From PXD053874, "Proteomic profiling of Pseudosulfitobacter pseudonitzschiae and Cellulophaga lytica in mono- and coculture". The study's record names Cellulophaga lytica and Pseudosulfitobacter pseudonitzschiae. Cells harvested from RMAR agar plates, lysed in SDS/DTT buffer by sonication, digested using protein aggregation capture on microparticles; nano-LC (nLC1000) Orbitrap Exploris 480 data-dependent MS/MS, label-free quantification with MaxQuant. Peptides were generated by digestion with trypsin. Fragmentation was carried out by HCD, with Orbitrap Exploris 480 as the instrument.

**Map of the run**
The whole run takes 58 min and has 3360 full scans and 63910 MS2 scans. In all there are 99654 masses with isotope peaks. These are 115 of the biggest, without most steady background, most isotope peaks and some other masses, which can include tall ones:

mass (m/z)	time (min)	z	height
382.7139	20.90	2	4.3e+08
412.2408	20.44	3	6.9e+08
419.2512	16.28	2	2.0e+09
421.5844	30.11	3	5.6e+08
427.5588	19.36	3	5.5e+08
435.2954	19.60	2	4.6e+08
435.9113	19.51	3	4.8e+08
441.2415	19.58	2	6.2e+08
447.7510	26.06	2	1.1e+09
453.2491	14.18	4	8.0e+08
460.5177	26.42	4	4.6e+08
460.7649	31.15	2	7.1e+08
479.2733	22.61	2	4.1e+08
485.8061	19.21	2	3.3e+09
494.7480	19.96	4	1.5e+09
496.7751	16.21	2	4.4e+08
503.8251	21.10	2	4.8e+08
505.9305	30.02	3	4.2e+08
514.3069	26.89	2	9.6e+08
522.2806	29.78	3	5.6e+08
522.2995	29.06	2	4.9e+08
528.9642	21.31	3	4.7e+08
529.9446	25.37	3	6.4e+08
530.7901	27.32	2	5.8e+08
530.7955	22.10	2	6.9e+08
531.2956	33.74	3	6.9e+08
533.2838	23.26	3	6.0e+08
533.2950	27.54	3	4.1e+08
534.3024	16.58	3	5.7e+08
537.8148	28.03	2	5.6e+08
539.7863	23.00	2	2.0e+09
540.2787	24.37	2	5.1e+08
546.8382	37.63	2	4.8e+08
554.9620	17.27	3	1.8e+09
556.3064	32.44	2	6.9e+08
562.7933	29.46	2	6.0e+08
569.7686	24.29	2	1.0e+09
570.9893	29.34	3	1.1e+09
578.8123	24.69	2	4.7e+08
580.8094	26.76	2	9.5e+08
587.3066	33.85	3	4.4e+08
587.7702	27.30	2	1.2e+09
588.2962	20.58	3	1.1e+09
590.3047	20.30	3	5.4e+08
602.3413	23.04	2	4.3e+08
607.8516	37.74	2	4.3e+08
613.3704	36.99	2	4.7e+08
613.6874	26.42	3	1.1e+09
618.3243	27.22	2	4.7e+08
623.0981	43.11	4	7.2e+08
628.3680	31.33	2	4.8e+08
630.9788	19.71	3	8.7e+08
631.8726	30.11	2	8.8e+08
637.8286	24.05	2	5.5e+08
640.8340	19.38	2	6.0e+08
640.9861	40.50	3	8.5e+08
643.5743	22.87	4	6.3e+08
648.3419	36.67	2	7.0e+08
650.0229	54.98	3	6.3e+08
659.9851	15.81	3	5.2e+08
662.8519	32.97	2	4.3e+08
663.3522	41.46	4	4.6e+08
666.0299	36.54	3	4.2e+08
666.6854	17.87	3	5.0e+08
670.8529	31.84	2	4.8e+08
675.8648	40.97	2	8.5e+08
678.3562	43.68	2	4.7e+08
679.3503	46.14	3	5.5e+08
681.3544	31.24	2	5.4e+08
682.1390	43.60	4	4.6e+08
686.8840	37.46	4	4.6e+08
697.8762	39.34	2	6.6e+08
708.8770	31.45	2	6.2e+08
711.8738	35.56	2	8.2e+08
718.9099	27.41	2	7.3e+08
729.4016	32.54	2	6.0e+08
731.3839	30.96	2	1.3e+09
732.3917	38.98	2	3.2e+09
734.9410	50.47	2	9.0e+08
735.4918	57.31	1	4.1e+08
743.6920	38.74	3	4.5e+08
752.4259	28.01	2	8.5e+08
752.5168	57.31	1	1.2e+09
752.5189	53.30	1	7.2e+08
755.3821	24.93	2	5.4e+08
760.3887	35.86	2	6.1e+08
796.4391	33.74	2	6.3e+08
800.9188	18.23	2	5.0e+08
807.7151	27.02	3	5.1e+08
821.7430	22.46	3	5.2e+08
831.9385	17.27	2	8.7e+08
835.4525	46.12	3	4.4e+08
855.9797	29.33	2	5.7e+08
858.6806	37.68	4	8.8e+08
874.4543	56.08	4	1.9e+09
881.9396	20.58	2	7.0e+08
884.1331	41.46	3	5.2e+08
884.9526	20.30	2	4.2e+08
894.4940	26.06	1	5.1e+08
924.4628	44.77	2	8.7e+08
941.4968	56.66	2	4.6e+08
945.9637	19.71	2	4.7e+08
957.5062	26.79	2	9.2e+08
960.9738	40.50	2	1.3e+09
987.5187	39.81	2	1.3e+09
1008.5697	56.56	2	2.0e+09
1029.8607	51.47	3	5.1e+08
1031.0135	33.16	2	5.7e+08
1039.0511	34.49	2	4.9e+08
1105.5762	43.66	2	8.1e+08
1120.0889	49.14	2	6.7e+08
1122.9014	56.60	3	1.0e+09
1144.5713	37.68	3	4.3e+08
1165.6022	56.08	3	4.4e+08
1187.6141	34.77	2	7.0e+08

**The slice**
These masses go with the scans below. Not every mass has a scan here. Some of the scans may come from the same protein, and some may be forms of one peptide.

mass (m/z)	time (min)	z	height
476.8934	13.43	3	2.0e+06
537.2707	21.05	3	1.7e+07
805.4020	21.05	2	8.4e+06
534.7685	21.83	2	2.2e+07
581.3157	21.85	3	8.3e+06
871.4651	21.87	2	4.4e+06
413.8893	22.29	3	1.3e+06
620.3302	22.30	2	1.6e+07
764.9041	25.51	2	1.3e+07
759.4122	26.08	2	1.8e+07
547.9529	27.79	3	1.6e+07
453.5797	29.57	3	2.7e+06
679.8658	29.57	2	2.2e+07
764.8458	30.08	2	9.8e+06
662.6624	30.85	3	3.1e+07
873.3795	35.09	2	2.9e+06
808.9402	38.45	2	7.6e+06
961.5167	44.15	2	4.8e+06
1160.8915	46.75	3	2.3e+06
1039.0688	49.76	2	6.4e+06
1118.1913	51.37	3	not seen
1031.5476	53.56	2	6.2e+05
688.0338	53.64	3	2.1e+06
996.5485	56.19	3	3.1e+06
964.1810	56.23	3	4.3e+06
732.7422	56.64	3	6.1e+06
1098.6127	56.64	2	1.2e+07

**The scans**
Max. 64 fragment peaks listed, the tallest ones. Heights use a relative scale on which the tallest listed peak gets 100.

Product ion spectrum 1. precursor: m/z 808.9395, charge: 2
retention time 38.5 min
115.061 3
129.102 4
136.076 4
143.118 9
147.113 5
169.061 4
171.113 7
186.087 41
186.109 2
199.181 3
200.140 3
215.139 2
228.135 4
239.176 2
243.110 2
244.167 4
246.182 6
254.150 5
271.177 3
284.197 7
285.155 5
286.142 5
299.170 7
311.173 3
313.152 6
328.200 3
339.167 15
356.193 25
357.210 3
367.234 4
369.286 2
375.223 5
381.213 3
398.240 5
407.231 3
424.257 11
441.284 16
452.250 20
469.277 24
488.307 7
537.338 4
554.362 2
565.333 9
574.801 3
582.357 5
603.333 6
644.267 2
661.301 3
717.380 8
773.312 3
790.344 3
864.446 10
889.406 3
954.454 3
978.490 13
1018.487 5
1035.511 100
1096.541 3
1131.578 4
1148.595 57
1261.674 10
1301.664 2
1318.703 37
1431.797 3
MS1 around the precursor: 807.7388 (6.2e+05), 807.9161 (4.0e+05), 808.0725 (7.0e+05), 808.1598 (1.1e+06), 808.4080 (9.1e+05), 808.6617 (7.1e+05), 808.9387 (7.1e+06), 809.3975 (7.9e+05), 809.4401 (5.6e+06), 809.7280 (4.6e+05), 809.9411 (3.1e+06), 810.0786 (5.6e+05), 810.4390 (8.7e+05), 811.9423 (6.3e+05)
Identified fragments: 1035.511: y9, 1148.595: y10, 186.087: b2, 1318.703: y12, 356.193: b4, 469.277: b5, 452.250: b5-NH3, 441.284: a5, 339.167: b4-NH3, 978.490: y8, 864.446: y7, 1261.674: y11, 565.333: b6-NH3, 143.118: internal IG-CO, 717.380: y6, 284.197: internal IGL, 488.307: y4, 171.113: internal IG, 299.170: b3, 246.182: y2, 603.333: y5, 147.113: y1, 1018.487: y9-NH3, 285.155: internal NIG, 375.223: y3, 582.357: b6, 398.240: internal NIGL, 129.102: y1-H2O, 169.061: b2-NH3, 228.135: internal NI, 1131.578: y10-NH3, 357.210: y3-H2O, 328.200: a4, 574.801: y10++, 271.177: a3, 200.140: internal NI-CO, 1431.797: y13, 554.362: a6, 1301.664: y12-NH3
Sequence: ANIGLIGNFNDLEVK
Confidence in the match: 0.99
Protein: TonB-dependent receptor (Celly_2987, F0RCS2)

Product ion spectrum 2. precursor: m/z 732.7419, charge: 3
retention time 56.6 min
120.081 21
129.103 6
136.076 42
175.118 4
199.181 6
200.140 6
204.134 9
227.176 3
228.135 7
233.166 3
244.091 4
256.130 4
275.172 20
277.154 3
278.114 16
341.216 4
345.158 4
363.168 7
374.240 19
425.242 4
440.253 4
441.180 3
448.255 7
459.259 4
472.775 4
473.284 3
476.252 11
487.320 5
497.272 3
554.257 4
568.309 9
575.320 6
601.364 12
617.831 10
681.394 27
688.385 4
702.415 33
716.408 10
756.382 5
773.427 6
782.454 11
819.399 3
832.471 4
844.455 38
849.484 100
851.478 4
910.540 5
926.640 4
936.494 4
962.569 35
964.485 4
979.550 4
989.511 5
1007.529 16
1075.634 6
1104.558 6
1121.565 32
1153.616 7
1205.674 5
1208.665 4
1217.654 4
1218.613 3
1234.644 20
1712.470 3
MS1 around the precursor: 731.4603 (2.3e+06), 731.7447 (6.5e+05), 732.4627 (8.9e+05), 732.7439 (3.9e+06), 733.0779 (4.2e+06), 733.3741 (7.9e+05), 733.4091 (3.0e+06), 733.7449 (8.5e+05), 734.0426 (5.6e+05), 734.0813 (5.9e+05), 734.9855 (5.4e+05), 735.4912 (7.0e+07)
Identified fragments: 849.484: y8, 136.076: imm Y, 844.455: b8, 962.569: y9, 702.415: y7, 1121.565: b10, 681.394: b7, 120.081: imm F, 275.172: y3, 1234.644: b11, 374.240: y4, 1007.529: b9, 278.114: internal YN, 601.364: y6, 476.252: internal AQLY, 204.134: y2, 568.309: b6, 228.135: a3, 363.168: internal FTN, 199.181: internal LI-CO, 129.103: y1-H2O, 487.320: y5, 989.511: b9-H2O, 341.216: internal NLI, 345.158: internal FTN-H2O, 554.257: internal LYYN, 425.242: y8++, 256.130: b3, 440.253: b5, 497.272: internal PSLAQ, 441.180: internal YYN, 227.176: internal LI, 277.154: internal LY
Sequence: APSLAQLYYNLIFTNIVAGK
Confidence in the match: 0.99
Protein: TonB-dependent receptor (Celly_2987, F0RCS2)

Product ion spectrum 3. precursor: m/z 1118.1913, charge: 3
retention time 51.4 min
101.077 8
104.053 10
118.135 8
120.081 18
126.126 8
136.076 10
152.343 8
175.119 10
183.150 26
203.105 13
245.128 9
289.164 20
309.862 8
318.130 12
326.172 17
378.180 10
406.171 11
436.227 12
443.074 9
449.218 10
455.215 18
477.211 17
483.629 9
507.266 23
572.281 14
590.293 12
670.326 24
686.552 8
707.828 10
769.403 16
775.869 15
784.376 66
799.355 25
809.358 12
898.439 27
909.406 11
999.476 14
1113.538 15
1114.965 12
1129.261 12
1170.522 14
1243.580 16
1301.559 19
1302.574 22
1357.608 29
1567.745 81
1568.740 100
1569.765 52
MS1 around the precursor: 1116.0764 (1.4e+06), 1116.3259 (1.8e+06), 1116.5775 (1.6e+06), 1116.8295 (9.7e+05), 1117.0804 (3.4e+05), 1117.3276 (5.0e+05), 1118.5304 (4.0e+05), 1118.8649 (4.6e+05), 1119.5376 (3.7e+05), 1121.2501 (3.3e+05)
Identified fragments: 1568.740: y14 M+1, 1567.745: y14, 784.376: y14++, 1357.608: y12, 898.439: y8, 670.326: y6, 507.266: y5, 289.164: y3, 1301.559: b13, 455.215: internal PIDE, 120.081: imm F, 326.172: internal PID, 477.211: b6, 769.403: y7, 1113.538: y10, 775.869: y14-NH3++, 572.281: b7-H2O, 999.476: y9, 1170.522: b12, 436.227: y4, 590.293: b7, 406.171: b5, 909.406: b10, 449.218: a6, 136.076: imm Y, 104.053: imm M, 378.180: a5, 175.119: y1
Sequence: GYGGAAIDGFNFMINSAVPIDENTEVYAFGGR
Confidence in the match: 0.99
Protein: TonB-dependent receptor (Celly_2987, F0RCS2)

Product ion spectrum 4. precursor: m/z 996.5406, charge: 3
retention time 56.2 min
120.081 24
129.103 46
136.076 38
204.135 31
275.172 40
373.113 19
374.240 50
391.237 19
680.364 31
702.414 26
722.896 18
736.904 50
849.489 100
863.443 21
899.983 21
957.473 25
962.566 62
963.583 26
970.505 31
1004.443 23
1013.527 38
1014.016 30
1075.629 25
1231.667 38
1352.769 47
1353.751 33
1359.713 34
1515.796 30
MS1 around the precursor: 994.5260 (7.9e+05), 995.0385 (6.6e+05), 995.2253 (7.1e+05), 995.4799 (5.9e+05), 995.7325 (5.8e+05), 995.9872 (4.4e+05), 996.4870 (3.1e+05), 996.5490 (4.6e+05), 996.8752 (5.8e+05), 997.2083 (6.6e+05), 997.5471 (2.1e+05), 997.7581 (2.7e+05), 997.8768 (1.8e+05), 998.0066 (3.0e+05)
Against scan 2, the neutral mass is about 791.40 Da heavier. Shared peaks include scan 2's y2, y3, y4, y7, y8 and y9. Shifted by that mass: that scan's b5 to 1231.667 (b13 here), b6 to 1359.713 (b14 here).
Identified fragments: 849.489: y8, 962.566: y9, 736.904: b15++, 374.240: y4, 1352.769: y12, 129.103: y1-H2O, 275.172: y3, 1231.667: b13, 136.076: imm Y, 1013.527: b19++, 1359.713: b14, 680.364: b14++, 204.135: y2, 702.414: y7, 120.081: imm F, 899.983: b17++, 863.443: b9
Sequence: GSVSTGFRAPSLAQLYYNLIFTNIVAGK
Confidence in the match: 0.90
Protein: TonB-dependent receptor (Celly_2987, F0RCS2)

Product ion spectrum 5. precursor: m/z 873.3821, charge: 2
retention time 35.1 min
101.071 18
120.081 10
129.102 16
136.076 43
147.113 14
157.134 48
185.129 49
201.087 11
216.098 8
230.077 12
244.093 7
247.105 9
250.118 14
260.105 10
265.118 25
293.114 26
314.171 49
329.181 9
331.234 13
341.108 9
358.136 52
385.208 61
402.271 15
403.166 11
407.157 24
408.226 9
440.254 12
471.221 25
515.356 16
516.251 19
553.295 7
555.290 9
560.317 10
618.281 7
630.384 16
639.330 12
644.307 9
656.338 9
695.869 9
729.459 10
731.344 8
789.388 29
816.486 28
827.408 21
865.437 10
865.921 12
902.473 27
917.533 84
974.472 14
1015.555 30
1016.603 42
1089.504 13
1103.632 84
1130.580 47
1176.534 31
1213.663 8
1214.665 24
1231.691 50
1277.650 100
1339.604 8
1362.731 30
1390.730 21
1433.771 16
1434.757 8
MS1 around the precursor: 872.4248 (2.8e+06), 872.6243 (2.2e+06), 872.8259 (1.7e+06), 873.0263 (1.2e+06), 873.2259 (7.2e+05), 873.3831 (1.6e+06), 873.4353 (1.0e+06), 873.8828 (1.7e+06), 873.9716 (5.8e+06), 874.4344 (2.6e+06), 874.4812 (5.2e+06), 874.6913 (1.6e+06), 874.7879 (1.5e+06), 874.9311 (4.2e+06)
Identified fragments: 136.076: imm Y, 1176.534: y10, 293.114: b2, 265.118: a2, 407.157: b3, 827.408: y7, 129.102: y1-H2O, 974.472: y8, 147.113: y1, 1089.504: y9, 120.081: imm F, 656.338: y5, 555.290: y4, 408.226: y3, 1339.604: y11
Sequence: YENYSDFGNTFNFK
Confidence in the match: 0.99
Protein: TonB-dependent receptor (Celly_2987, F0RCS2)
Likely interfering peptide: AIEAMQSVTSVDLAAIK (2+, m/z 873.97): 185.129: b2, 314.171: b3, 331.234: y3, 385.208: b4, 402.271: y4, 515.356: y5, 516.251: b5, 630.384: y6, 644.307: b6, 731.344: b7, 816.486: y8, 917.533: y9, 1016.603: y10, 1103.632: y11, 1231.691: y12, 1362.731: y13, 1433.771: y14

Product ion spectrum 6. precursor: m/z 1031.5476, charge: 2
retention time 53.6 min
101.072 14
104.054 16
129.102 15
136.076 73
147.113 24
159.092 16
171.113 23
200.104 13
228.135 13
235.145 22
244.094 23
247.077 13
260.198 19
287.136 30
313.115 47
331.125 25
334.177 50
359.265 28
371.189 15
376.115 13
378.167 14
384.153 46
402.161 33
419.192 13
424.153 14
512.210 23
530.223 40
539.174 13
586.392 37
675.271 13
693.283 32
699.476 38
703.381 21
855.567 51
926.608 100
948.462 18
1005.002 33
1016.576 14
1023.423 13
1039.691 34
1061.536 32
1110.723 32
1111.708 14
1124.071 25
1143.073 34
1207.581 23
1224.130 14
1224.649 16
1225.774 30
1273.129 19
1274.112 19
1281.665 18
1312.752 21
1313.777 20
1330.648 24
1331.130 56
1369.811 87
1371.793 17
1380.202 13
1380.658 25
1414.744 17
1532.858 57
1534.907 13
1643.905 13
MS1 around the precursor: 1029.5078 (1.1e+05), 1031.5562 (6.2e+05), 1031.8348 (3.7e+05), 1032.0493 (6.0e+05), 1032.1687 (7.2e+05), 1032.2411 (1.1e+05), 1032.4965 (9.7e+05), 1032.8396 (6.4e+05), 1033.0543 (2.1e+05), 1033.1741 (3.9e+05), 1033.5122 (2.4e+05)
Identified fragments: 926.608: y9, 1369.811: y14, 136.076: imm Y, 1532.858: y15, 855.567: y8, 313.115: b4-H2O, 384.153: b5-H2O, 530.223: b6, 699.476: y6, 586.392: y5, 1039.691: y10, 402.161: b5, 693.283: b7, 1110.723: y11, 287.136: internal SAQ, 1225.774: y12, 359.265: y3, 331.125: b4, 147.113: y1, 512.210: b6-H2O, 244.094: b3, 260.198: y2, 129.102: y1-H2O, 101.072: imm Q, 1643.905: y16-NH3, 200.104: internal AQ, 228.135: internal IN, 675.271: b7-H2O
Sequence: DGASAQYGSDAIAGVINIVLK
Confidence in the match: 0.99
Protein: TonB-dependent receptor (Celly_2987, F0RCS2)

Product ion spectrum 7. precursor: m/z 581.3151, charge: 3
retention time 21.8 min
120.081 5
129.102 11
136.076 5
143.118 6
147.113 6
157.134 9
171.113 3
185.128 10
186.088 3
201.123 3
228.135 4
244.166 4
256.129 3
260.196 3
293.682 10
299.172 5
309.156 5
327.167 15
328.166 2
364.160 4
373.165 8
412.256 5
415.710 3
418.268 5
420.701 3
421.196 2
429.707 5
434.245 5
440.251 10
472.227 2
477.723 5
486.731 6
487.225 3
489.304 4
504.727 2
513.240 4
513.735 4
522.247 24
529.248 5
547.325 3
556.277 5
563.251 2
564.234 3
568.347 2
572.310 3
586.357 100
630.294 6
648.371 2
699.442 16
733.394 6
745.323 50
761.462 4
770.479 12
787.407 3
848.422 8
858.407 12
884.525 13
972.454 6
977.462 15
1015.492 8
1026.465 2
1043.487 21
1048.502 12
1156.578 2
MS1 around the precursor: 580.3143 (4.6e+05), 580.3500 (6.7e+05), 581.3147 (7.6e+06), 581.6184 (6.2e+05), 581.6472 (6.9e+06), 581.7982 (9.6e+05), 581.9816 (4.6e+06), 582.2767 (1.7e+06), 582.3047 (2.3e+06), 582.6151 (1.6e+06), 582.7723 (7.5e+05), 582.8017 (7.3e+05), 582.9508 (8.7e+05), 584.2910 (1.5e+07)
Identified fragments: 586.357: y6, 745.323: b8, 522.247: b11++, 1043.487: b11, 699.442: y7, 327.167: internal PASA, 884.525: y9, 858.407: b9, 770.479: y8, 129.102: y1-H2O, 293.682: y6++, 440.251: internal PASAI, 185.128: internal AI, 157.134: internal AI-CO, 373.165: b8++, 1015.492: a11, 630.294: b7, 147.113: y1, 486.731: b10++, 972.454: b10, 477.723: b10-H2O++, 299.172: internal LNA, 418.268: y4, 529.248: b6, 412.256: internal LNAI, 429.707: b9++, 364.160: b8-H2O++, 513.240: b11-H2O++, 513.735: b11-NH3++, 489.304: y5, 228.135: internal LN, 420.701: b9-H2O++, 256.129: internal PAS, 201.123: y4-NH3++, 186.088: internal NA, 260.196: y2, 568.347: y6-H2O, 1156.578: b12, 1026.465: b11-NH3, 421.196: b9-NH3++, 472.227: b5
Sequence: GRGNSGTDLNAIPASAIK
Confidence in the match: 0.99
Protein: TonB-dependent receptor (Celly_2987, F0RCS2)

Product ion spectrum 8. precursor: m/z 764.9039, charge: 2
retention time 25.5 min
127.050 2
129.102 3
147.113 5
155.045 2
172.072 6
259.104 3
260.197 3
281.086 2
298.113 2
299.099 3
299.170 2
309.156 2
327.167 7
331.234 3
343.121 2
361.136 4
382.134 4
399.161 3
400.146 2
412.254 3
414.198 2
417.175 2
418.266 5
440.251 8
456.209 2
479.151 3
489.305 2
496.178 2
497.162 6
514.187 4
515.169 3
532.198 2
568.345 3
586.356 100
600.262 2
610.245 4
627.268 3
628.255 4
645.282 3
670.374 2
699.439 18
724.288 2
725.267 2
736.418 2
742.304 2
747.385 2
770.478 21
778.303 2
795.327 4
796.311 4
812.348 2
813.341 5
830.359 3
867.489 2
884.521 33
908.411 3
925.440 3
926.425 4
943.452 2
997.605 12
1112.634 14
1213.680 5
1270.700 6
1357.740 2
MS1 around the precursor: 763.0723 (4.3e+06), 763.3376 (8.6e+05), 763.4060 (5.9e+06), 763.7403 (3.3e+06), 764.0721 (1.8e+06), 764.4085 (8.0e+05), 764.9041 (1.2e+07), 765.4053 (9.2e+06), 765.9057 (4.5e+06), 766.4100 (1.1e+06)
Against scan 7, the neutral mass is about 213.13 Da lighter. Shared peaks include scan 7's y1, y2, y4, y5, y6, y7, y8 and y9. Moved by the same mass: that scan's b5 to 259.104 (b3 here), b7 to 417.175 (b5 here), b8 to 532.198 (b6 here), b9 to 645.282 (b7 here), b11 to 830.359 (b9 here).
Identified fragments: 586.356: y6, 884.521: y9, 770.478: y8, 699.439: y7, 1112.634: y11, 997.605: y10, 440.251: internal PASAI, 327.167: internal PASA, 172.072: b2, 1270.700: y13, 1213.680: y12, 813.341: b9-NH3, 418.266: y4, 147.113: y1, 628.255: b7-NH3, 361.136: internal SGTD, 926.425: b10-NH3, 514.187: b6-H2O, 129.102: y1-H2O, 259.104: b3, 830.359: b9, 260.197: y2, 627.268: b7-H2O, 331.234: y3, 412.254: internal LNAI, 299.099: b4-NH3, 568.345: y6-H2O, 645.282: b7, 515.169: b6-NH3, 925.440: b10-H2O, 399.161: b5-H2O, 400.146: b5-NH3, 414.198: internal DLNA, 867.489: y9-NH3, 489.305: y5, 299.170: internal LNA, 943.452: b10, 298.113: b4-H2O, 812.348: b9-H2O, 1357.740: y14, 532.198: b6, 417.175: b5, 155.045: b2-NH3, 742.304: b8-NH3
Sequence: GNSGTDLNAIPASAIK
Confidence in the match: 0.99
Protein: TonB-dependent receptor (Celly_2987, F0RCS2)

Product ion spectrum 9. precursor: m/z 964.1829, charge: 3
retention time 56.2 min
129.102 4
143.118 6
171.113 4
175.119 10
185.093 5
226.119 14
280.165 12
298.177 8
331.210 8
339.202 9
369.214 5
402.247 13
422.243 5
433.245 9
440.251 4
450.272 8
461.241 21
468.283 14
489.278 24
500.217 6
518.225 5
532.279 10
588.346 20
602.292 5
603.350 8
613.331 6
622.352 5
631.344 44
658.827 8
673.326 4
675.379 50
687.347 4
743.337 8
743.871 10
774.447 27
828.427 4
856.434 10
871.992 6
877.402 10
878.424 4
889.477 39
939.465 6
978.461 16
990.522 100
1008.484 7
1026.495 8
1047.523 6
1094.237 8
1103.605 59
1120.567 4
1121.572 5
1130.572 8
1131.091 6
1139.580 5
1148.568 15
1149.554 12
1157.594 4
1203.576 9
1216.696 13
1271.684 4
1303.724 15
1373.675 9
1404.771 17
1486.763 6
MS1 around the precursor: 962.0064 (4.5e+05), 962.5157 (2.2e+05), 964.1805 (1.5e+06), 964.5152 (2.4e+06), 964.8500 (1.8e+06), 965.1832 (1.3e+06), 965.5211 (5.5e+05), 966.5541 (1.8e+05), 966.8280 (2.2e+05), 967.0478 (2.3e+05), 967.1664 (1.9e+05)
Identified fragments: 990.522: y10, 1103.605: y11, 675.379: y7, 631.344: b6, 889.477: y9, 774.447: y8, 489.278: y5, 461.241: internal PSLY, 588.346: y6, 1404.771: y14, 1303.724: y13, 1148.568: b11, 226.119: internal PQ, 468.283: b5, 402.247: y4, 1216.696: y12, 280.165: internal PSL-H2O, 175.119: y1, 1373.675: b13, 339.202: internal PQI, 450.272: b5-H2O, 298.177: internal PSL, 331.210: y3, 603.350: a6, 143.118: a2, 1486.763: b14, 871.992: y17++, 613.331: b6-H2O, 1047.523: b10, 185.093: internal PS, 518.225: internal PDGFT, 1121.572: a11 M+1, 1120.567: a11, 440.251: internal TPQI, 171.113: b2
Sequence: AVPSLYPDGFTPQITSLITDVSVSAGVR
Confidence in the match: 0.99
Protein: TonB-dependent receptor (Celly_2987, F0RCS2)

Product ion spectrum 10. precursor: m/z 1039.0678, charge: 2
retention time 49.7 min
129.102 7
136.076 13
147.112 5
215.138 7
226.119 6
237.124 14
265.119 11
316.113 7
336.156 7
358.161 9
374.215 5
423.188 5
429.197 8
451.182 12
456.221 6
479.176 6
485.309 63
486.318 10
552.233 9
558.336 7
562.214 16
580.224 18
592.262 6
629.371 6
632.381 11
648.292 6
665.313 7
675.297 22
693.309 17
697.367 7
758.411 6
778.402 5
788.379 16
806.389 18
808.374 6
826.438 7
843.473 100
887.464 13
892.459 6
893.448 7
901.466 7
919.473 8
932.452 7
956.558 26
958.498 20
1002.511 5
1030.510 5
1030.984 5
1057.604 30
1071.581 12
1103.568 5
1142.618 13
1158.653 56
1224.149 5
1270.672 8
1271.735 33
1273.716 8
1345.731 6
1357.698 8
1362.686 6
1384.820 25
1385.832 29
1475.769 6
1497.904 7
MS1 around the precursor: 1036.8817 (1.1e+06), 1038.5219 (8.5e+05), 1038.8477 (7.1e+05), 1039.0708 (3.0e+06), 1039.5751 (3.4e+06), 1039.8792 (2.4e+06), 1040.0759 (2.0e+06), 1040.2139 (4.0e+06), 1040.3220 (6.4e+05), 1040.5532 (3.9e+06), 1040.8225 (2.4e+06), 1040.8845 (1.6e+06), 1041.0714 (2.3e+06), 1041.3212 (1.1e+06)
Identified fragments: 843.473: y7, 485.309: y4, 1158.653: y10, 1271.735: y11, 1057.604: y9, 1385.832: y12 M+1, 956.558: y8, 1384.820: y12, 675.297: b6-H2O, 580.224: b5, 806.389: b7, 693.309: b6, 562.214: b5-H2O, 788.379: b7-H2O, 237.124: a2, 136.076: imm Y, 451.182: b4, 265.119: b2, 632.381: y5, 358.161: internal DEI, 552.233: a5, 919.473: b8, 429.197: internal ADEI, 901.466: b8-H2O, 826.438: y7-NH3, 1497.904: y13, 215.138: internal LT, 697.367: internal PNFPQL, 665.313: a6, 129.102: y1-H2O, 316.113: internal ADE, 336.156: b3, 479.176: internal YADE, 456.221: internal PNFP, 226.119: internal PQ, 1002.511: b9-H2O, 147.112: y1, 1103.568: b10-H2O, 423.188: a4, 778.402: a7
Sequence: TYADEILLTTLPNFPQLK
Confidence in the match: 0.99
Protein: Uncharacterized protein (Celly_1105, F0RFI6)
Likely interfering peptide: ALLDLRLDDSSYIDGLSGAALAEEAALQAR (3+, m/z 1039.88): 374.215: y3, 558.336: y5, 629.371: y6, 758.411: y7, 887.464: y8, 958.498: y9, 1071.581: y10, 1142.618: y11, 1270.672: y13, 1362.686: b12, 1475.769: b13

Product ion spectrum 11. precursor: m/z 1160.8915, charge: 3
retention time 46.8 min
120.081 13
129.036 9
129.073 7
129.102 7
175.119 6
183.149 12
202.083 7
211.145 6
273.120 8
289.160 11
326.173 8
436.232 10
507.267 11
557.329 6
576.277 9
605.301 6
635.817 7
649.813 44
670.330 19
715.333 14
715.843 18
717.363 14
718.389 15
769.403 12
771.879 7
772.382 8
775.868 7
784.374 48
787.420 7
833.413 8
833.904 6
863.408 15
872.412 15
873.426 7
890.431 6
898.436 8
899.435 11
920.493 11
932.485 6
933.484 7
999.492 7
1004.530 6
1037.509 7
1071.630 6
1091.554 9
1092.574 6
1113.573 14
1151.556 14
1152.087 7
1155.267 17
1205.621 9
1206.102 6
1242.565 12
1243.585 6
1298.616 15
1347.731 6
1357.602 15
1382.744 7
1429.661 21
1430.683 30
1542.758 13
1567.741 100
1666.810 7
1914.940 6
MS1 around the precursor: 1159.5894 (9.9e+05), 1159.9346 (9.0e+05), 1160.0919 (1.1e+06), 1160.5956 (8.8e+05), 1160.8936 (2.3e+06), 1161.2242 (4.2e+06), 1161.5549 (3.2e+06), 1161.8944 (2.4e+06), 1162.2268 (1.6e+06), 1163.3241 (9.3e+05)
Compared with scan 3, this peptide measures about 128.10 Da heavier. Shared peaks include scan 3's y5, y6, y7, y8, y9, y12, y14 and y14++. Shifted by that mass: that scan's b6 to 605.301 (b7 here), b7 to 718.389 (b8 here), b10 to 1037.509 (b11 here), b12 to 1298.616 (b13 here), b13 to 1429.661 (b14 here).
Identified fragments: 1567.741: y14, 784.374: y14++, 649.813: b13++, 1429.661: b14, 670.330: y6, 872.412: b17++, 863.408: b17-H2O++, 718.389: b8, 1357.602: y12, 1298.616: b13, 715.333: b14++, 1151.556: b12, 1542.758: b15, 120.081: imm F, 183.149: internal PI-CO, 1242.565: y11, 769.403: y7, 289.160: y3, 507.267: y5, 436.232: y4, 576.277: b12++, 833.413: b9, 772.382: b15++ M+1, 326.173: internal PID, 898.436: y8, 273.120: internal NSA, 775.868: y14-NH3++, 1037.509: b11, 1666.810: y15, 771.879: b15++, 999.492: y9, 202.083: internal NS, 211.145: internal PI, 605.301: b7, 833.904: y15++, 175.119: y1, 890.431: b10
Sequence: KGYGGAAIDGFNFMINSAVPIDENTEVYAFGGR
Confidence in the match: 0.99
Protein: TonB-dependent receptor (Celly_2987, F0RCS2)

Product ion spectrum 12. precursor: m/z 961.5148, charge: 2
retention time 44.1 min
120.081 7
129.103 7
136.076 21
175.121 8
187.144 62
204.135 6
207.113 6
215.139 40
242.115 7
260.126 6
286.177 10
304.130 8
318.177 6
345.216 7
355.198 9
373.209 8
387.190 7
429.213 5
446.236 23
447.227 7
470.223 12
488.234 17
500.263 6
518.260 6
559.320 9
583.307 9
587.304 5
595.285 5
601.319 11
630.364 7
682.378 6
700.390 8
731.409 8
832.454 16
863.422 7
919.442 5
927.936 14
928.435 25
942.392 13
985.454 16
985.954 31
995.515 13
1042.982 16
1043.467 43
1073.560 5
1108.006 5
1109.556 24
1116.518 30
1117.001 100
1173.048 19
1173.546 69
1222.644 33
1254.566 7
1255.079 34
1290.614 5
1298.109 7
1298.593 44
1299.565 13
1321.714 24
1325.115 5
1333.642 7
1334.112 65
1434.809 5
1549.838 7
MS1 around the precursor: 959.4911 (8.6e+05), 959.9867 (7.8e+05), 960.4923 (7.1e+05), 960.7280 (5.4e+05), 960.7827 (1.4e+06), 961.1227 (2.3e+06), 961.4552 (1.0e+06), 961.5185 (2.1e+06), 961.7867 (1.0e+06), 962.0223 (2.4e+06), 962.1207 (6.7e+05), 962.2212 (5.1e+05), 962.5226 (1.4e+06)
Identified fragments: 1222.644: y12, 1321.714: y13, 1109.556: y11, 446.236: y5, 136.076: imm Y, 488.234: b5, 832.454: y9, 995.515: y10, 470.223: b5-H2O, 601.319: b6, 286.177: internal TAI, 583.307: b6-H2O, 355.198: b4-H2O, 559.320: y6, 700.390: b7, 731.409: y8, 373.209: b4, 387.190: internal TGLD, 1549.838: y15, 345.216: a4, 630.364: y7, 129.103: y1-H2O, 242.115: b3-H2O, 260.126: b3, 204.135: y2, 318.177: y3, 682.378: b7-H2O, 429.213: y5-NH3, 1434.809: y14, 1073.560: b10-NH3
Sequence: TTGLDIVLNYTTAIGANGK
Confidence in the match: 0.99
Protein: TonB-dependent receptor (Celly_2987, F0RCS2)

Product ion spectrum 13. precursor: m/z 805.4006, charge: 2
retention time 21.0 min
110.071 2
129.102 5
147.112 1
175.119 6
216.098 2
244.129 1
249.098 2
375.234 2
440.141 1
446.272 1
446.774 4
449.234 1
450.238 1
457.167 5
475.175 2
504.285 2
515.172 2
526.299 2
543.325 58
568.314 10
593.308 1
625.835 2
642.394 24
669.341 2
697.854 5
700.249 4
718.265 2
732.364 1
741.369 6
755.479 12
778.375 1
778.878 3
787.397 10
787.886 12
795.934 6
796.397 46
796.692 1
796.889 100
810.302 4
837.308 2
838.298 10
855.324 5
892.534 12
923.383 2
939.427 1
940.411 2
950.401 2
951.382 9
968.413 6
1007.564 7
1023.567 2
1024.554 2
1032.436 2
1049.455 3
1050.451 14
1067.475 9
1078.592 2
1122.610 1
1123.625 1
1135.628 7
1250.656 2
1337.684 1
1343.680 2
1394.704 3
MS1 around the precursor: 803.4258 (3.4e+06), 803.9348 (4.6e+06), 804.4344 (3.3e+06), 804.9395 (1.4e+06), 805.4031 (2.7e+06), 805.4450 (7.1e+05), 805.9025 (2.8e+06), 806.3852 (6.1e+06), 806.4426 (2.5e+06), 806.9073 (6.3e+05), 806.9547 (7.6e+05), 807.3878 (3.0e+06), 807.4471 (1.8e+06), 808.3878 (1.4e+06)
Identified fragments: 796.889: p-NH3++, 543.325: y5, 796.397: p-H2O++, 642.394: y6, 1050.451: b11-NH3, 892.534: y8, 755.479: y7, 568.314: y11++, 838.298: b9-NH3, 1067.475: b11, 951.382: b10-NH3, 1135.628: y11, 1007.564: y9, 741.369: y15++, 968.413: b10, 175.119: y1, 697.854: y14++, 855.324: b9, 457.167: b5-H2O, 700.249: b8-H2O, 446.774: y8++, 1049.455: b11-H2O, 1394.704: y14, 526.299: y5-NH3, 950.401: b10-H2O, 625.835: y12++, 1250.656: y12, 375.234: y3, 504.285: y9++, 940.411: a10, 1078.592: y10, 718.265: b8, 515.172: b6-NH3, 110.071: imm H, 216.098: b2, 475.175: b5, 669.341: y13++, 837.308: b9-H2O, 446.272: y4, 732.364: y15-H2O++, 1337.684: y13
Sequence: QSGSDGADHIVPASLR
Confidence in the match: 0.99
Protein: TonB-dependent receptor (Celly_2987, F0RCS2)

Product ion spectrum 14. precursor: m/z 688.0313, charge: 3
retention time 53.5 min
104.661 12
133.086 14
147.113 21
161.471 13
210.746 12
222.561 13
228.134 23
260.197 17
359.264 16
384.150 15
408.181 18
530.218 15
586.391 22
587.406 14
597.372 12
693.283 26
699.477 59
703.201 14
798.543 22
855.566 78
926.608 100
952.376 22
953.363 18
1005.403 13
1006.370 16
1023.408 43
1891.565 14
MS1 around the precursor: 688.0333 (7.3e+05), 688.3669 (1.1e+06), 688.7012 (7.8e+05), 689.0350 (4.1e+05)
The same neutral mass as scan 6, in a different charge state and at about the same time. Shared peaks include that scan's b7, y1, y2, y3, y5, y6, y8 and y9.
Identified fragments: 926.608: y9, 855.566: y8, 699.477: y6, 1023.408: b11, 693.283: b7, 228.134: internal IN, 586.391: y5, 798.543: y7, 147.113: y1, 260.197: y2, 359.264: y3, 1006.370: b11-NH3, 530.218: b6, 384.150: b5-H2O
Sequence: DGASAQYGSDAIAGVINIVLK
Confidence in the match: 0.99
Protein: TonB-dependent receptor (Celly_2987, F0RCS2)

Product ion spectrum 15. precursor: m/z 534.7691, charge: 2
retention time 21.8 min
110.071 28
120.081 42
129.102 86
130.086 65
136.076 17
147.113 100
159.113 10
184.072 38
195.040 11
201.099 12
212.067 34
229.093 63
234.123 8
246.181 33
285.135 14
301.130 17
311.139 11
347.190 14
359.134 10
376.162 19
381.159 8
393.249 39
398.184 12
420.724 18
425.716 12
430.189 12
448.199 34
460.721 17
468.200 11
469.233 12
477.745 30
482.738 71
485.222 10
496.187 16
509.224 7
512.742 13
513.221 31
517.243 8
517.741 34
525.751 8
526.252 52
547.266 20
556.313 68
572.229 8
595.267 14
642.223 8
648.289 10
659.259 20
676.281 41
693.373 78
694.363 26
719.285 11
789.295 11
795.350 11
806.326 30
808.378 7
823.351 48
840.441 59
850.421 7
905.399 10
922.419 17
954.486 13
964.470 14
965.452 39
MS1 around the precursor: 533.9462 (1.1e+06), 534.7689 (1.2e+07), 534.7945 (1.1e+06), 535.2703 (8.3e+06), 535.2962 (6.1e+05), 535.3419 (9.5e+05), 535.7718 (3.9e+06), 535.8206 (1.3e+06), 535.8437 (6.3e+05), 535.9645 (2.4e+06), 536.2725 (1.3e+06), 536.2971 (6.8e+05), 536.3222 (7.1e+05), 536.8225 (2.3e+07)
Identified fragments: 147.113: y1, 129.102: y1-H2O, 693.373: y5, 556.313: y4, 130.086: y1-NH3, 229.093: b2, 840.441: y6, 526.252: p-NH3++, 823.351: b6, 120.081: imm F, 676.281: b5, 393.249: y3, 212.067: b2-NH3, 448.199: internal FHY, 246.181: y2, 513.221: b4, 477.745: y7++, 806.326: b6-NH3, 110.071: imm H, 659.259: b5-NH3, 547.266: internal HYFV, 376.162: b3, 420.724: y6++, 922.419: b7, 136.076: imm Y, 301.130: internal HY, 285.135: internal FH, 595.267: internal FHYF, 347.190: y5++, 954.486: y7, 469.233: y7-NH3++, 201.099: a2, 311.139: internal YF, 648.289: a5, 905.399: b7-NH3, 359.134: b3-NH3
Sequence: NNFHYFVK
Confidence in the match: 0.99
Protein: TonB-dependent receptor (Celly_2987, F0RCS2)

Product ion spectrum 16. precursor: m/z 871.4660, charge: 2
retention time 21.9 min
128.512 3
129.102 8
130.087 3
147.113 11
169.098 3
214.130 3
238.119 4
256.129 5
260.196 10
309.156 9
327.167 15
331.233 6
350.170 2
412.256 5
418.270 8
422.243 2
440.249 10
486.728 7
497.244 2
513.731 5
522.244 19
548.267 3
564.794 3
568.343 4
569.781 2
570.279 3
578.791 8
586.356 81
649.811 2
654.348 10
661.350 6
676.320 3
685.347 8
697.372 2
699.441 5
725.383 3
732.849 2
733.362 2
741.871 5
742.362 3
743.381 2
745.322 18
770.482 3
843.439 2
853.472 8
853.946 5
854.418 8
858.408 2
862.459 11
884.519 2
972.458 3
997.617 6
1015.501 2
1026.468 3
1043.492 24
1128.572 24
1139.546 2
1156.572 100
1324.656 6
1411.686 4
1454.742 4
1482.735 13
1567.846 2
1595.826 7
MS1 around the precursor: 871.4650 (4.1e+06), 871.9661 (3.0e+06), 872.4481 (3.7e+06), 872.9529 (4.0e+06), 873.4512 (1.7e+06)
Same neutral mass as scan 7, at another charge and at about the same time. Shared peaks include scan 7's b12, y1, y2, y4, y6, y7, y8 and y9.
Identified fragments: 1156.572: b12, 586.356: y6, 1043.492: b11, 1128.572: a12, 522.244: b11++, 745.322: b8, 327.167: internal PASA, 1482.735: b16, 147.113: y1, 862.459: p-H2O++, 260.196: y2, 440.249: internal PASAI, 578.791: b12++, 129.102: y1-H2O, 418.270: y4, 1595.826: b17, 486.728: b10++, 331.233: y3, 1324.656: b14, 997.617: y10, 256.129: internal PAS, 412.256: internal LNAI, 741.871: b16++, 513.731: b11-NH3++, 699.441: y7, 1411.686: b15, 1454.742: y15-NH3, 568.343: y6-H2O, 238.119: internal PAS-H2O, 972.458: b10, 130.087: y1-NH3, 169.098: internal PA, 570.279: b12-NH3++, 770.482: y8, 214.130: b2, 1026.468: b11-NH3, 858.408: b9, 733.362: b16-NH3++, 569.781: b12-H2O++, 884.519: y9, 1139.546: b12-NH3
Sequence: GRGNSGTDLNAIPASAIK
Confidence in the match: 0.99
Protein: TonB-dependent receptor (Celly_2987, F0RCS2)

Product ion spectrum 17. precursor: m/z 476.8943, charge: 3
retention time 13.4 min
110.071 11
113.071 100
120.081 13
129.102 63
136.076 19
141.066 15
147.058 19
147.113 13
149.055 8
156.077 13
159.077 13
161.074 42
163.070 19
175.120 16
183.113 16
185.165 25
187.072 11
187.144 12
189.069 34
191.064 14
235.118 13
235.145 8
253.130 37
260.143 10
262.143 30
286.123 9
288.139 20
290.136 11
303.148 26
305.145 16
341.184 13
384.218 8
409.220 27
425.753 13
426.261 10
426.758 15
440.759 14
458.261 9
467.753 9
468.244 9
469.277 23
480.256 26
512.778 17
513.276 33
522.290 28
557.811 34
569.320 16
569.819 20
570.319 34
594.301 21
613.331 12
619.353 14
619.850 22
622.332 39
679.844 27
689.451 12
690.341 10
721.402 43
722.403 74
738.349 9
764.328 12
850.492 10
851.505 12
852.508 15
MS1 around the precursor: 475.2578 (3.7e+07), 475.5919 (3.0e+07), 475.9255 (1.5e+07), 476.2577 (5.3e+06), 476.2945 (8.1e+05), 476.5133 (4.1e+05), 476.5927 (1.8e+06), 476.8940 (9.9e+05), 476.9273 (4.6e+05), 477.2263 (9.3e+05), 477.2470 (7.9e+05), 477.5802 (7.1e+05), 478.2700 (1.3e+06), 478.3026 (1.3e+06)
Identified fragments: 409.220: y3, 480.256: y4, 594.301: y5, 136.076: imm Y, 175.120: y1, 120.081: imm F, 764.328: b6
Sequence: NYRDTNANAFSR
Confidence in the match: 0.80
Protein: TonB-dependent receptor (Celly_2987, F0RCS2), if the peptide is right

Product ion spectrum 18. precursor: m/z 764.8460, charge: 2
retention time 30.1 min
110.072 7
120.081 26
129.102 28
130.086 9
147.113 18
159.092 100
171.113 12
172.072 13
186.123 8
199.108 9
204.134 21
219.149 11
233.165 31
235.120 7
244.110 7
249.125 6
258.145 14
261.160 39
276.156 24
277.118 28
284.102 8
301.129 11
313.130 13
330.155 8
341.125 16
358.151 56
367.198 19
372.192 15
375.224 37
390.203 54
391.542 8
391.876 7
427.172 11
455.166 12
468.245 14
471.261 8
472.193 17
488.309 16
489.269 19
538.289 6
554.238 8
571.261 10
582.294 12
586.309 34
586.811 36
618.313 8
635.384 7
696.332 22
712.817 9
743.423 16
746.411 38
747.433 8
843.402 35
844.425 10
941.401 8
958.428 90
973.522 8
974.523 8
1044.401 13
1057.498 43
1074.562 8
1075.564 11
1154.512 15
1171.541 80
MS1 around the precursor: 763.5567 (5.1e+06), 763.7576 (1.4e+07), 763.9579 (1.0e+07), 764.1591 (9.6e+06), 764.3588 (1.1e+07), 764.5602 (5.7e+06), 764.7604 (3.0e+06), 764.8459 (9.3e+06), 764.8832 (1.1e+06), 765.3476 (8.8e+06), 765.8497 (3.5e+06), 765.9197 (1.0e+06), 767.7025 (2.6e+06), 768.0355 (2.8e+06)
Identified fragments: 159.092: imm W, 958.428: y8, 1171.541: y10, 358.151: b3, 1057.498: y9, 843.402: y7, 129.102: y1-H2O, 120.081: imm F, 696.332: y6, 204.134: y2, 367.198: y3, 147.113: y1, 472.193: b4, 341.125: b3-NH3, 1154.512: y10-NH3, 468.245: y4, 172.072: b2, 455.166: b4-NH3, 582.294: y5, 301.129: internal WN, 571.261: b5, 130.086: y1-NH3, 941.401: y8-NH3, 330.155: a3, 186.123: y2-H2O, 554.238: b5-NH3, 244.110: internal GW
Sequence: NGWNVDFNNTYGK
Confidence in the match: 0.99
Protein: TonB-dependent receptor (Celly_2987, F0RCS2)

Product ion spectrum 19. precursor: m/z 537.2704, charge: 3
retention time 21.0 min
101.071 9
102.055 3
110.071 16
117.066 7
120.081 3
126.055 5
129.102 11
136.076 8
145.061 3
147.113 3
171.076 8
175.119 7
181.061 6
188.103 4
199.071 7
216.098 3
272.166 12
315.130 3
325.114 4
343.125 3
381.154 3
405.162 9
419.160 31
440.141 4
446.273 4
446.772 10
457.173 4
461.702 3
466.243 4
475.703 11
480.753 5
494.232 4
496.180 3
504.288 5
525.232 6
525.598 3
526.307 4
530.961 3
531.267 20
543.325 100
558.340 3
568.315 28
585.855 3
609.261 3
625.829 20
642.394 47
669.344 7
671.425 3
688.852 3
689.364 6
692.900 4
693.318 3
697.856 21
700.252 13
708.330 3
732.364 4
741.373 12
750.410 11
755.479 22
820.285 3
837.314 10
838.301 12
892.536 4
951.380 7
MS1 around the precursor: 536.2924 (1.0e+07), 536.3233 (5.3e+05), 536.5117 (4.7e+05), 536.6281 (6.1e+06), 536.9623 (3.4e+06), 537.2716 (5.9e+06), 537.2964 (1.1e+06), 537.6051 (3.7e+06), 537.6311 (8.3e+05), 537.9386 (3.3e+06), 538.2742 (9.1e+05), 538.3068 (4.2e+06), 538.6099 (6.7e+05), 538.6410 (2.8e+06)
Same neutral mass as scan 13, at another charge and at about the same time. Recurring here: scan 13's y8, y8++, y9++, y11++, y12++, y13++, y14++ and y15++.
Identified fragments: 543.325: y5, 642.394: y6, 419.160: b9-H2O++, 568.315: y11++, 755.479: y7, 697.856: y14++, 625.829: y12++, 531.267: p-H2O+++, 110.071: imm H, 700.252: b8-H2O, 741.373: y15++, 272.166: y5++, 838.301: b9-NH3, 475.703: b10-H2O++, 837.314: b9-H2O, 446.772: y8++, 101.071: a1, 951.380: b10-NH3, 199.071: b2-NH3, 669.344: y13++, 175.119: y1, 117.066: internal SG-CO, 525.232: b11-H2O++, 504.288: y9++, 446.273: y4, 188.103: a2, 457.173: b5-H2O, 732.364: y15-H2O++, 892.536: y8, 381.154: internal GADH, 688.852: y14-H2O++, 216.098: b2, 343.125: b4-NH3, 145.061: internal SG
Sequence: QSGSDGADHIVPASLR
Confidence in the match: 0.99
Protein: TonB-dependent receptor (Celly_2987, F0RCS2)

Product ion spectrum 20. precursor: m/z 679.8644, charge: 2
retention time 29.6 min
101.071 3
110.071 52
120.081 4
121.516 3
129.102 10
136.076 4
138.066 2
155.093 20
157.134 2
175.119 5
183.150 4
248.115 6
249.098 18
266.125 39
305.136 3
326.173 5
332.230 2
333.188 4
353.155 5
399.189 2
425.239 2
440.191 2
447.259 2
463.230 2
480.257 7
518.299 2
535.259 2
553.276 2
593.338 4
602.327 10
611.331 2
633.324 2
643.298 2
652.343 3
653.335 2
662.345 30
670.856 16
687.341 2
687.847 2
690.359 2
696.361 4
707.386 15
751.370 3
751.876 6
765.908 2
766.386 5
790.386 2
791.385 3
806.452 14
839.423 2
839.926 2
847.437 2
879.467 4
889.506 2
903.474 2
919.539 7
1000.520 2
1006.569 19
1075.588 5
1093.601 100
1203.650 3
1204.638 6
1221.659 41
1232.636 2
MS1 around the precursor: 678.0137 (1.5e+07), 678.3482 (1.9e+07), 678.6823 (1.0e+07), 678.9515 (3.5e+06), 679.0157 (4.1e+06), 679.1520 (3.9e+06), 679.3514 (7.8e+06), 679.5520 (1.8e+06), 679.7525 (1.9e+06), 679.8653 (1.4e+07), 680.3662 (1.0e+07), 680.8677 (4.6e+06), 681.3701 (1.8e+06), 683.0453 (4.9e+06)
Identified fragments: 1093.601: y10, 110.071: imm H, 1221.659: y11, 266.125: b2, 1006.569: y9, 249.098: b2-NH3, 670.856: p-H2O++, 707.386: y6, 806.452: y7, 602.327: y11-H2O++, 919.539: y8, 480.257: y4, 248.115: b2-H2O, 1204.638: y11-NH3, 766.386: b7, 175.119: y1, 1075.588: y10-H2O, 353.155: b3, 593.338: y5, 120.081: imm F, 333.188: y3, 879.467: b8, 1203.650: y11-H2O, 101.071: imm Q, 652.343: b6, 553.276: b5, 611.331: y11++, 535.259: b5-H2O, 463.230: y4-NH3, 440.191: b4, 690.359: y6-NH3
Sequence: HQSSLVNIFGTR
Confidence in the match: 0.99
Protein: TonB-dependent receptor (Celly_2987, F0RCS2)

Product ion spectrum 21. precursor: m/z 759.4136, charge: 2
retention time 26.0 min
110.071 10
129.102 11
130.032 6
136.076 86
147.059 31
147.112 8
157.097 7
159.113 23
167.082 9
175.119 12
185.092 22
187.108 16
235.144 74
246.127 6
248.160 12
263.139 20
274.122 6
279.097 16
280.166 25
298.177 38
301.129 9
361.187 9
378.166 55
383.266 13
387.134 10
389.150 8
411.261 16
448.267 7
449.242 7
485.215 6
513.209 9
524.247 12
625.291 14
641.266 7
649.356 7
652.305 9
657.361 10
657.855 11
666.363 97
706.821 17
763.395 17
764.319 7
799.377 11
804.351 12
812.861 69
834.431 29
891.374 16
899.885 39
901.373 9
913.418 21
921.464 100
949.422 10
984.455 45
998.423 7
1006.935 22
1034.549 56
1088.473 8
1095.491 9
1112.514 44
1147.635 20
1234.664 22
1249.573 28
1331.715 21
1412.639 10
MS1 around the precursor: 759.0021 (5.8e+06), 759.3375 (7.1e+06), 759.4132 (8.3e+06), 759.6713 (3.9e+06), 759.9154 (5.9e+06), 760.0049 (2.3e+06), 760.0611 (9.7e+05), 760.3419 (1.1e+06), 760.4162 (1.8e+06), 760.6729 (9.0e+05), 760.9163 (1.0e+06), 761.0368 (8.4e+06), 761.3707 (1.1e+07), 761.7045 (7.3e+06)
Identified fragments: 921.464: y9, 666.363: y13++, 1034.549: y10, 298.177: internal PSL, 834.431: y8, 280.166: internal PSL-H2O, 159.113: a2, 1234.664: y12, 1331.715: y13, 1147.635: y11, 763.395: y7, 411.261: internal PSLL, 187.108: b2, 248.160: y2, 657.855: y13-NH3++, 129.102: y1-H2O, 657.361: y13-H2O++, 147.112: y1, 649.356: y6
Sequence: SVPSLLSANNSTVTK
Confidence in the match: 0.99
Protein: TonB-dependent receptor (Celly_2987, F0RCS2)

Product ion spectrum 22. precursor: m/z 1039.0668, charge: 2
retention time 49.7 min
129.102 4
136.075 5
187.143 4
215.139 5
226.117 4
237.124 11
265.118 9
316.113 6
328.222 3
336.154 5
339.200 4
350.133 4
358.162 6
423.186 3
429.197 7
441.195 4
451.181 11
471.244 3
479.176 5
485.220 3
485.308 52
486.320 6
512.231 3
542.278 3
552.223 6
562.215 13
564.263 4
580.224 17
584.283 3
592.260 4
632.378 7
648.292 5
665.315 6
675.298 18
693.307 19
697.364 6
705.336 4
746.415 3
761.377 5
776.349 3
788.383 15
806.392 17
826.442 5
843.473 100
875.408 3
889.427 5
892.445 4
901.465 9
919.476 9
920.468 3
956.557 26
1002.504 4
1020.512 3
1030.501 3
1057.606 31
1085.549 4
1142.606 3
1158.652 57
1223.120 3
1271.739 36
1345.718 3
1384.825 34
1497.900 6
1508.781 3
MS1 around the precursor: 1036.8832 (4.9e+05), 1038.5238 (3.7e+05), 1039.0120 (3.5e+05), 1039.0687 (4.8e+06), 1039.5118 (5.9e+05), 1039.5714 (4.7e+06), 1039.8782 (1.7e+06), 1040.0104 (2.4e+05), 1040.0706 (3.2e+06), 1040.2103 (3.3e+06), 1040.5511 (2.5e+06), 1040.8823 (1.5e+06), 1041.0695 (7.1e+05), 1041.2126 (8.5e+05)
Same precursor as scan 10 and at about the same time. The peaks in common include scan 10's y5, y7, y8, y9, y10, y11, y12 and y13.
Identified fragments: 843.473: y7, 1158.652: y10, 485.308: y4, 1271.739: y11, 1384.825: y12, 1057.606: y9, 956.557: y8, 693.307: b6, 675.298: b6-H2O, 806.392: b7, 580.224: b5, 788.383: b7-H2O, 562.215: b5-H2O, 451.181: b4, 237.124: a2, 919.476: b8, 265.118: b2, 901.465: b8-H2O, 632.378: y5, 429.197: internal ADEI, 316.113: internal ADE, 1497.900: y13, 665.315: a6, 358.162: internal DEI, 697.364: internal PNFPQL, 215.139: internal LT, 826.442: y7-NH3, 479.176: internal YADE, 136.075: imm Y, 336.154: b3, 1002.504: b9-H2O, 129.102: y1-H2O, 226.117: internal PQ, 187.143: internal LT-CO, 350.133: internal YAD, 339.200: internal PQL, 471.244: internal DEIL, 423.186: a4, 584.283: internal PNFPQ, 1020.512: b9, 328.222: internal LLT, 746.415: y6
Sequence: TYADEILLTTLPNFPQLK
Confidence in the match: 0.99
Protein: Uncharacterized protein (Celly_1105, F0RFI6)

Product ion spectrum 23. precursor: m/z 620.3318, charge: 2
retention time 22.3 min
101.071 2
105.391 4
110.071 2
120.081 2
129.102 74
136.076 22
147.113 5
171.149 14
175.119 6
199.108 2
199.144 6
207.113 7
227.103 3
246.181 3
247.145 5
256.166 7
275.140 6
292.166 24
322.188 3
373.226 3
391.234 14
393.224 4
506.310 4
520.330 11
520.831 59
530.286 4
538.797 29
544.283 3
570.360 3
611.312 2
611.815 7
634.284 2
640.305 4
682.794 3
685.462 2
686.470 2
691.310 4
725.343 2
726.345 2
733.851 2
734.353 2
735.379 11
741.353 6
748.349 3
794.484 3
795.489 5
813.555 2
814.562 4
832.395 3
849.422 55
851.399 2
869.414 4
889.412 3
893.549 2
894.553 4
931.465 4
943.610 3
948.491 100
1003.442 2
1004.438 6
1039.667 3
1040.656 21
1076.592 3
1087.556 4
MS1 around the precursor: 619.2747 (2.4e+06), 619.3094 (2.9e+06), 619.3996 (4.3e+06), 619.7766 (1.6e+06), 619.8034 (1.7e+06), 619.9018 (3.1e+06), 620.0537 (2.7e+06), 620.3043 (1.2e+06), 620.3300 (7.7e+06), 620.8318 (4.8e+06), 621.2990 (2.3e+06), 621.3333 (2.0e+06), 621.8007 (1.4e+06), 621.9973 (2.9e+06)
Identified fragments: 948.491: y8, 849.422: y7, 538.797: y9++, 292.166: b2, 136.076: imm Y, 391.234: b3, 735.379: y6, 611.815: p-NH3++, 175.119: y1, 275.140: b2-NH3, 393.224: y3, 530.286: y9-NH3++, 506.310: y4, 931.465: y8-NH3, 373.226: b3-H2O, 832.395: y7-NH3, 322.188: y2, 1076.592: y9, 120.081: imm F, 734.353: b6
Sequence: YKVNDNLAFR
Confidence in the match: 0.99
Protein: TonB-dependent receptor (Celly_2987, F0RCS2)

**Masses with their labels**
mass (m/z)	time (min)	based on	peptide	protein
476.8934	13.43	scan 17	NYRDTNANAFSR (uncertain)	TonB-dependent receptor (F0RCS2), if the peptide is right
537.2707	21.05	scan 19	QSGSDGADHIVPASLR	TonB-dependent receptor (F0RCS2)
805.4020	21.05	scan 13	QSGSDGADHIVPASLR	TonB-dependent receptor (F0RCS2)
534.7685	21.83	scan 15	NNFHYFVK	TonB-dependent receptor (F0RCS2)
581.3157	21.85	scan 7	GRGNSGTDLNAIPASAIK	TonB-dependent receptor (F0RCS2)
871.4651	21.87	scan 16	GRGNSGTDLNAIPASAIK	TonB-dependent receptor (F0RCS2)
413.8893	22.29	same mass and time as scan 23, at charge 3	YKVNDNLAFR	TonB-dependent receptor (F0RCS2)
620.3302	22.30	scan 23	YKVNDNLAFR	TonB-dependent receptor (F0RCS2)
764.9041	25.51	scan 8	GNSGTDLNAIPASAIK	TonB-dependent receptor (F0RCS2)
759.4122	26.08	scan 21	SVPSLLSANNSTVTK	TonB-dependent receptor (F0RCS2)
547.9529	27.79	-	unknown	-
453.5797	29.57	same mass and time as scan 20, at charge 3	HQSSLVNIFGTR	TonB-dependent receptor (F0RCS2)
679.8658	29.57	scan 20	HQSSLVNIFGTR	TonB-dependent receptor (F0RCS2)
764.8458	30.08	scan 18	NGWNVDFNNTYGK	TonB-dependent receptor (F0RCS2)
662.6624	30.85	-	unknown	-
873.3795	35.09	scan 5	YENYSDFGNTFNFK	TonB-dependent receptor (F0RCS2)
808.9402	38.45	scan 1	ANIGLIGNFNDLEVK	TonB-dependent receptor (F0RCS2)
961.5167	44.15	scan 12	TTGLDIVLNYTTAIGANGK	TonB-dependent receptor (F0RCS2)
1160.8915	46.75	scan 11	KGYGGAAIDGFNFMINSAVPIDENTEVYAFGGR	TonB-dependent receptor (F0RCS2)
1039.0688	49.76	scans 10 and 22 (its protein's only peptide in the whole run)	TYADEILLTTLPNFPQLK	Uncharacterized protein (F0RFI6) (rests on one peptide)
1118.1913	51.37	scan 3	GYGGAAIDGFNFMINSAVPIDENTEVYAFGGR	TonB-dependent receptor (F0RCS2)
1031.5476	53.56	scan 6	DGASAQYGSDAIAGVINIVLK	TonB-dependent receptor (F0RCS2)
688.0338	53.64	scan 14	DGASAQYGSDAIAGVINIVLK	TonB-dependent receptor (F0RCS2)
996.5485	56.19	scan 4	GSVSTGFRAPSLAQLYYNLIFTNIVAGK	TonB-dependent receptor (F0RCS2)
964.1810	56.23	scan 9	AVPSLYPDGFTPQITSLITDVSVSAGVR	TonB-dependent receptor (F0RCS2)
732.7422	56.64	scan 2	APSLAQLYYNLIFTNIVAGK	TonB-dependent receptor (F0RCS2)
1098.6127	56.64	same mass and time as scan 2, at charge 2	APSLAQLYYNLIFTNIVAGK	TonB-dependent receptor (F0RCS2)

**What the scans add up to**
- Scans 1, 2, 3, 4, 5, 6, 7, 8, 9, 11, 12, 13, 14, 15, 16, 18, 19, 20, 21 and 23: 17 peptides of TonB-dependent receptor (Celly_2987, F0RCS2). These scans cover residues 152-167, 184-213, 220-240, 330-362, 384-411, 416-436, 573-586, 591-643 and 715-748 of its 896 residues. Scan 17 may belong here too.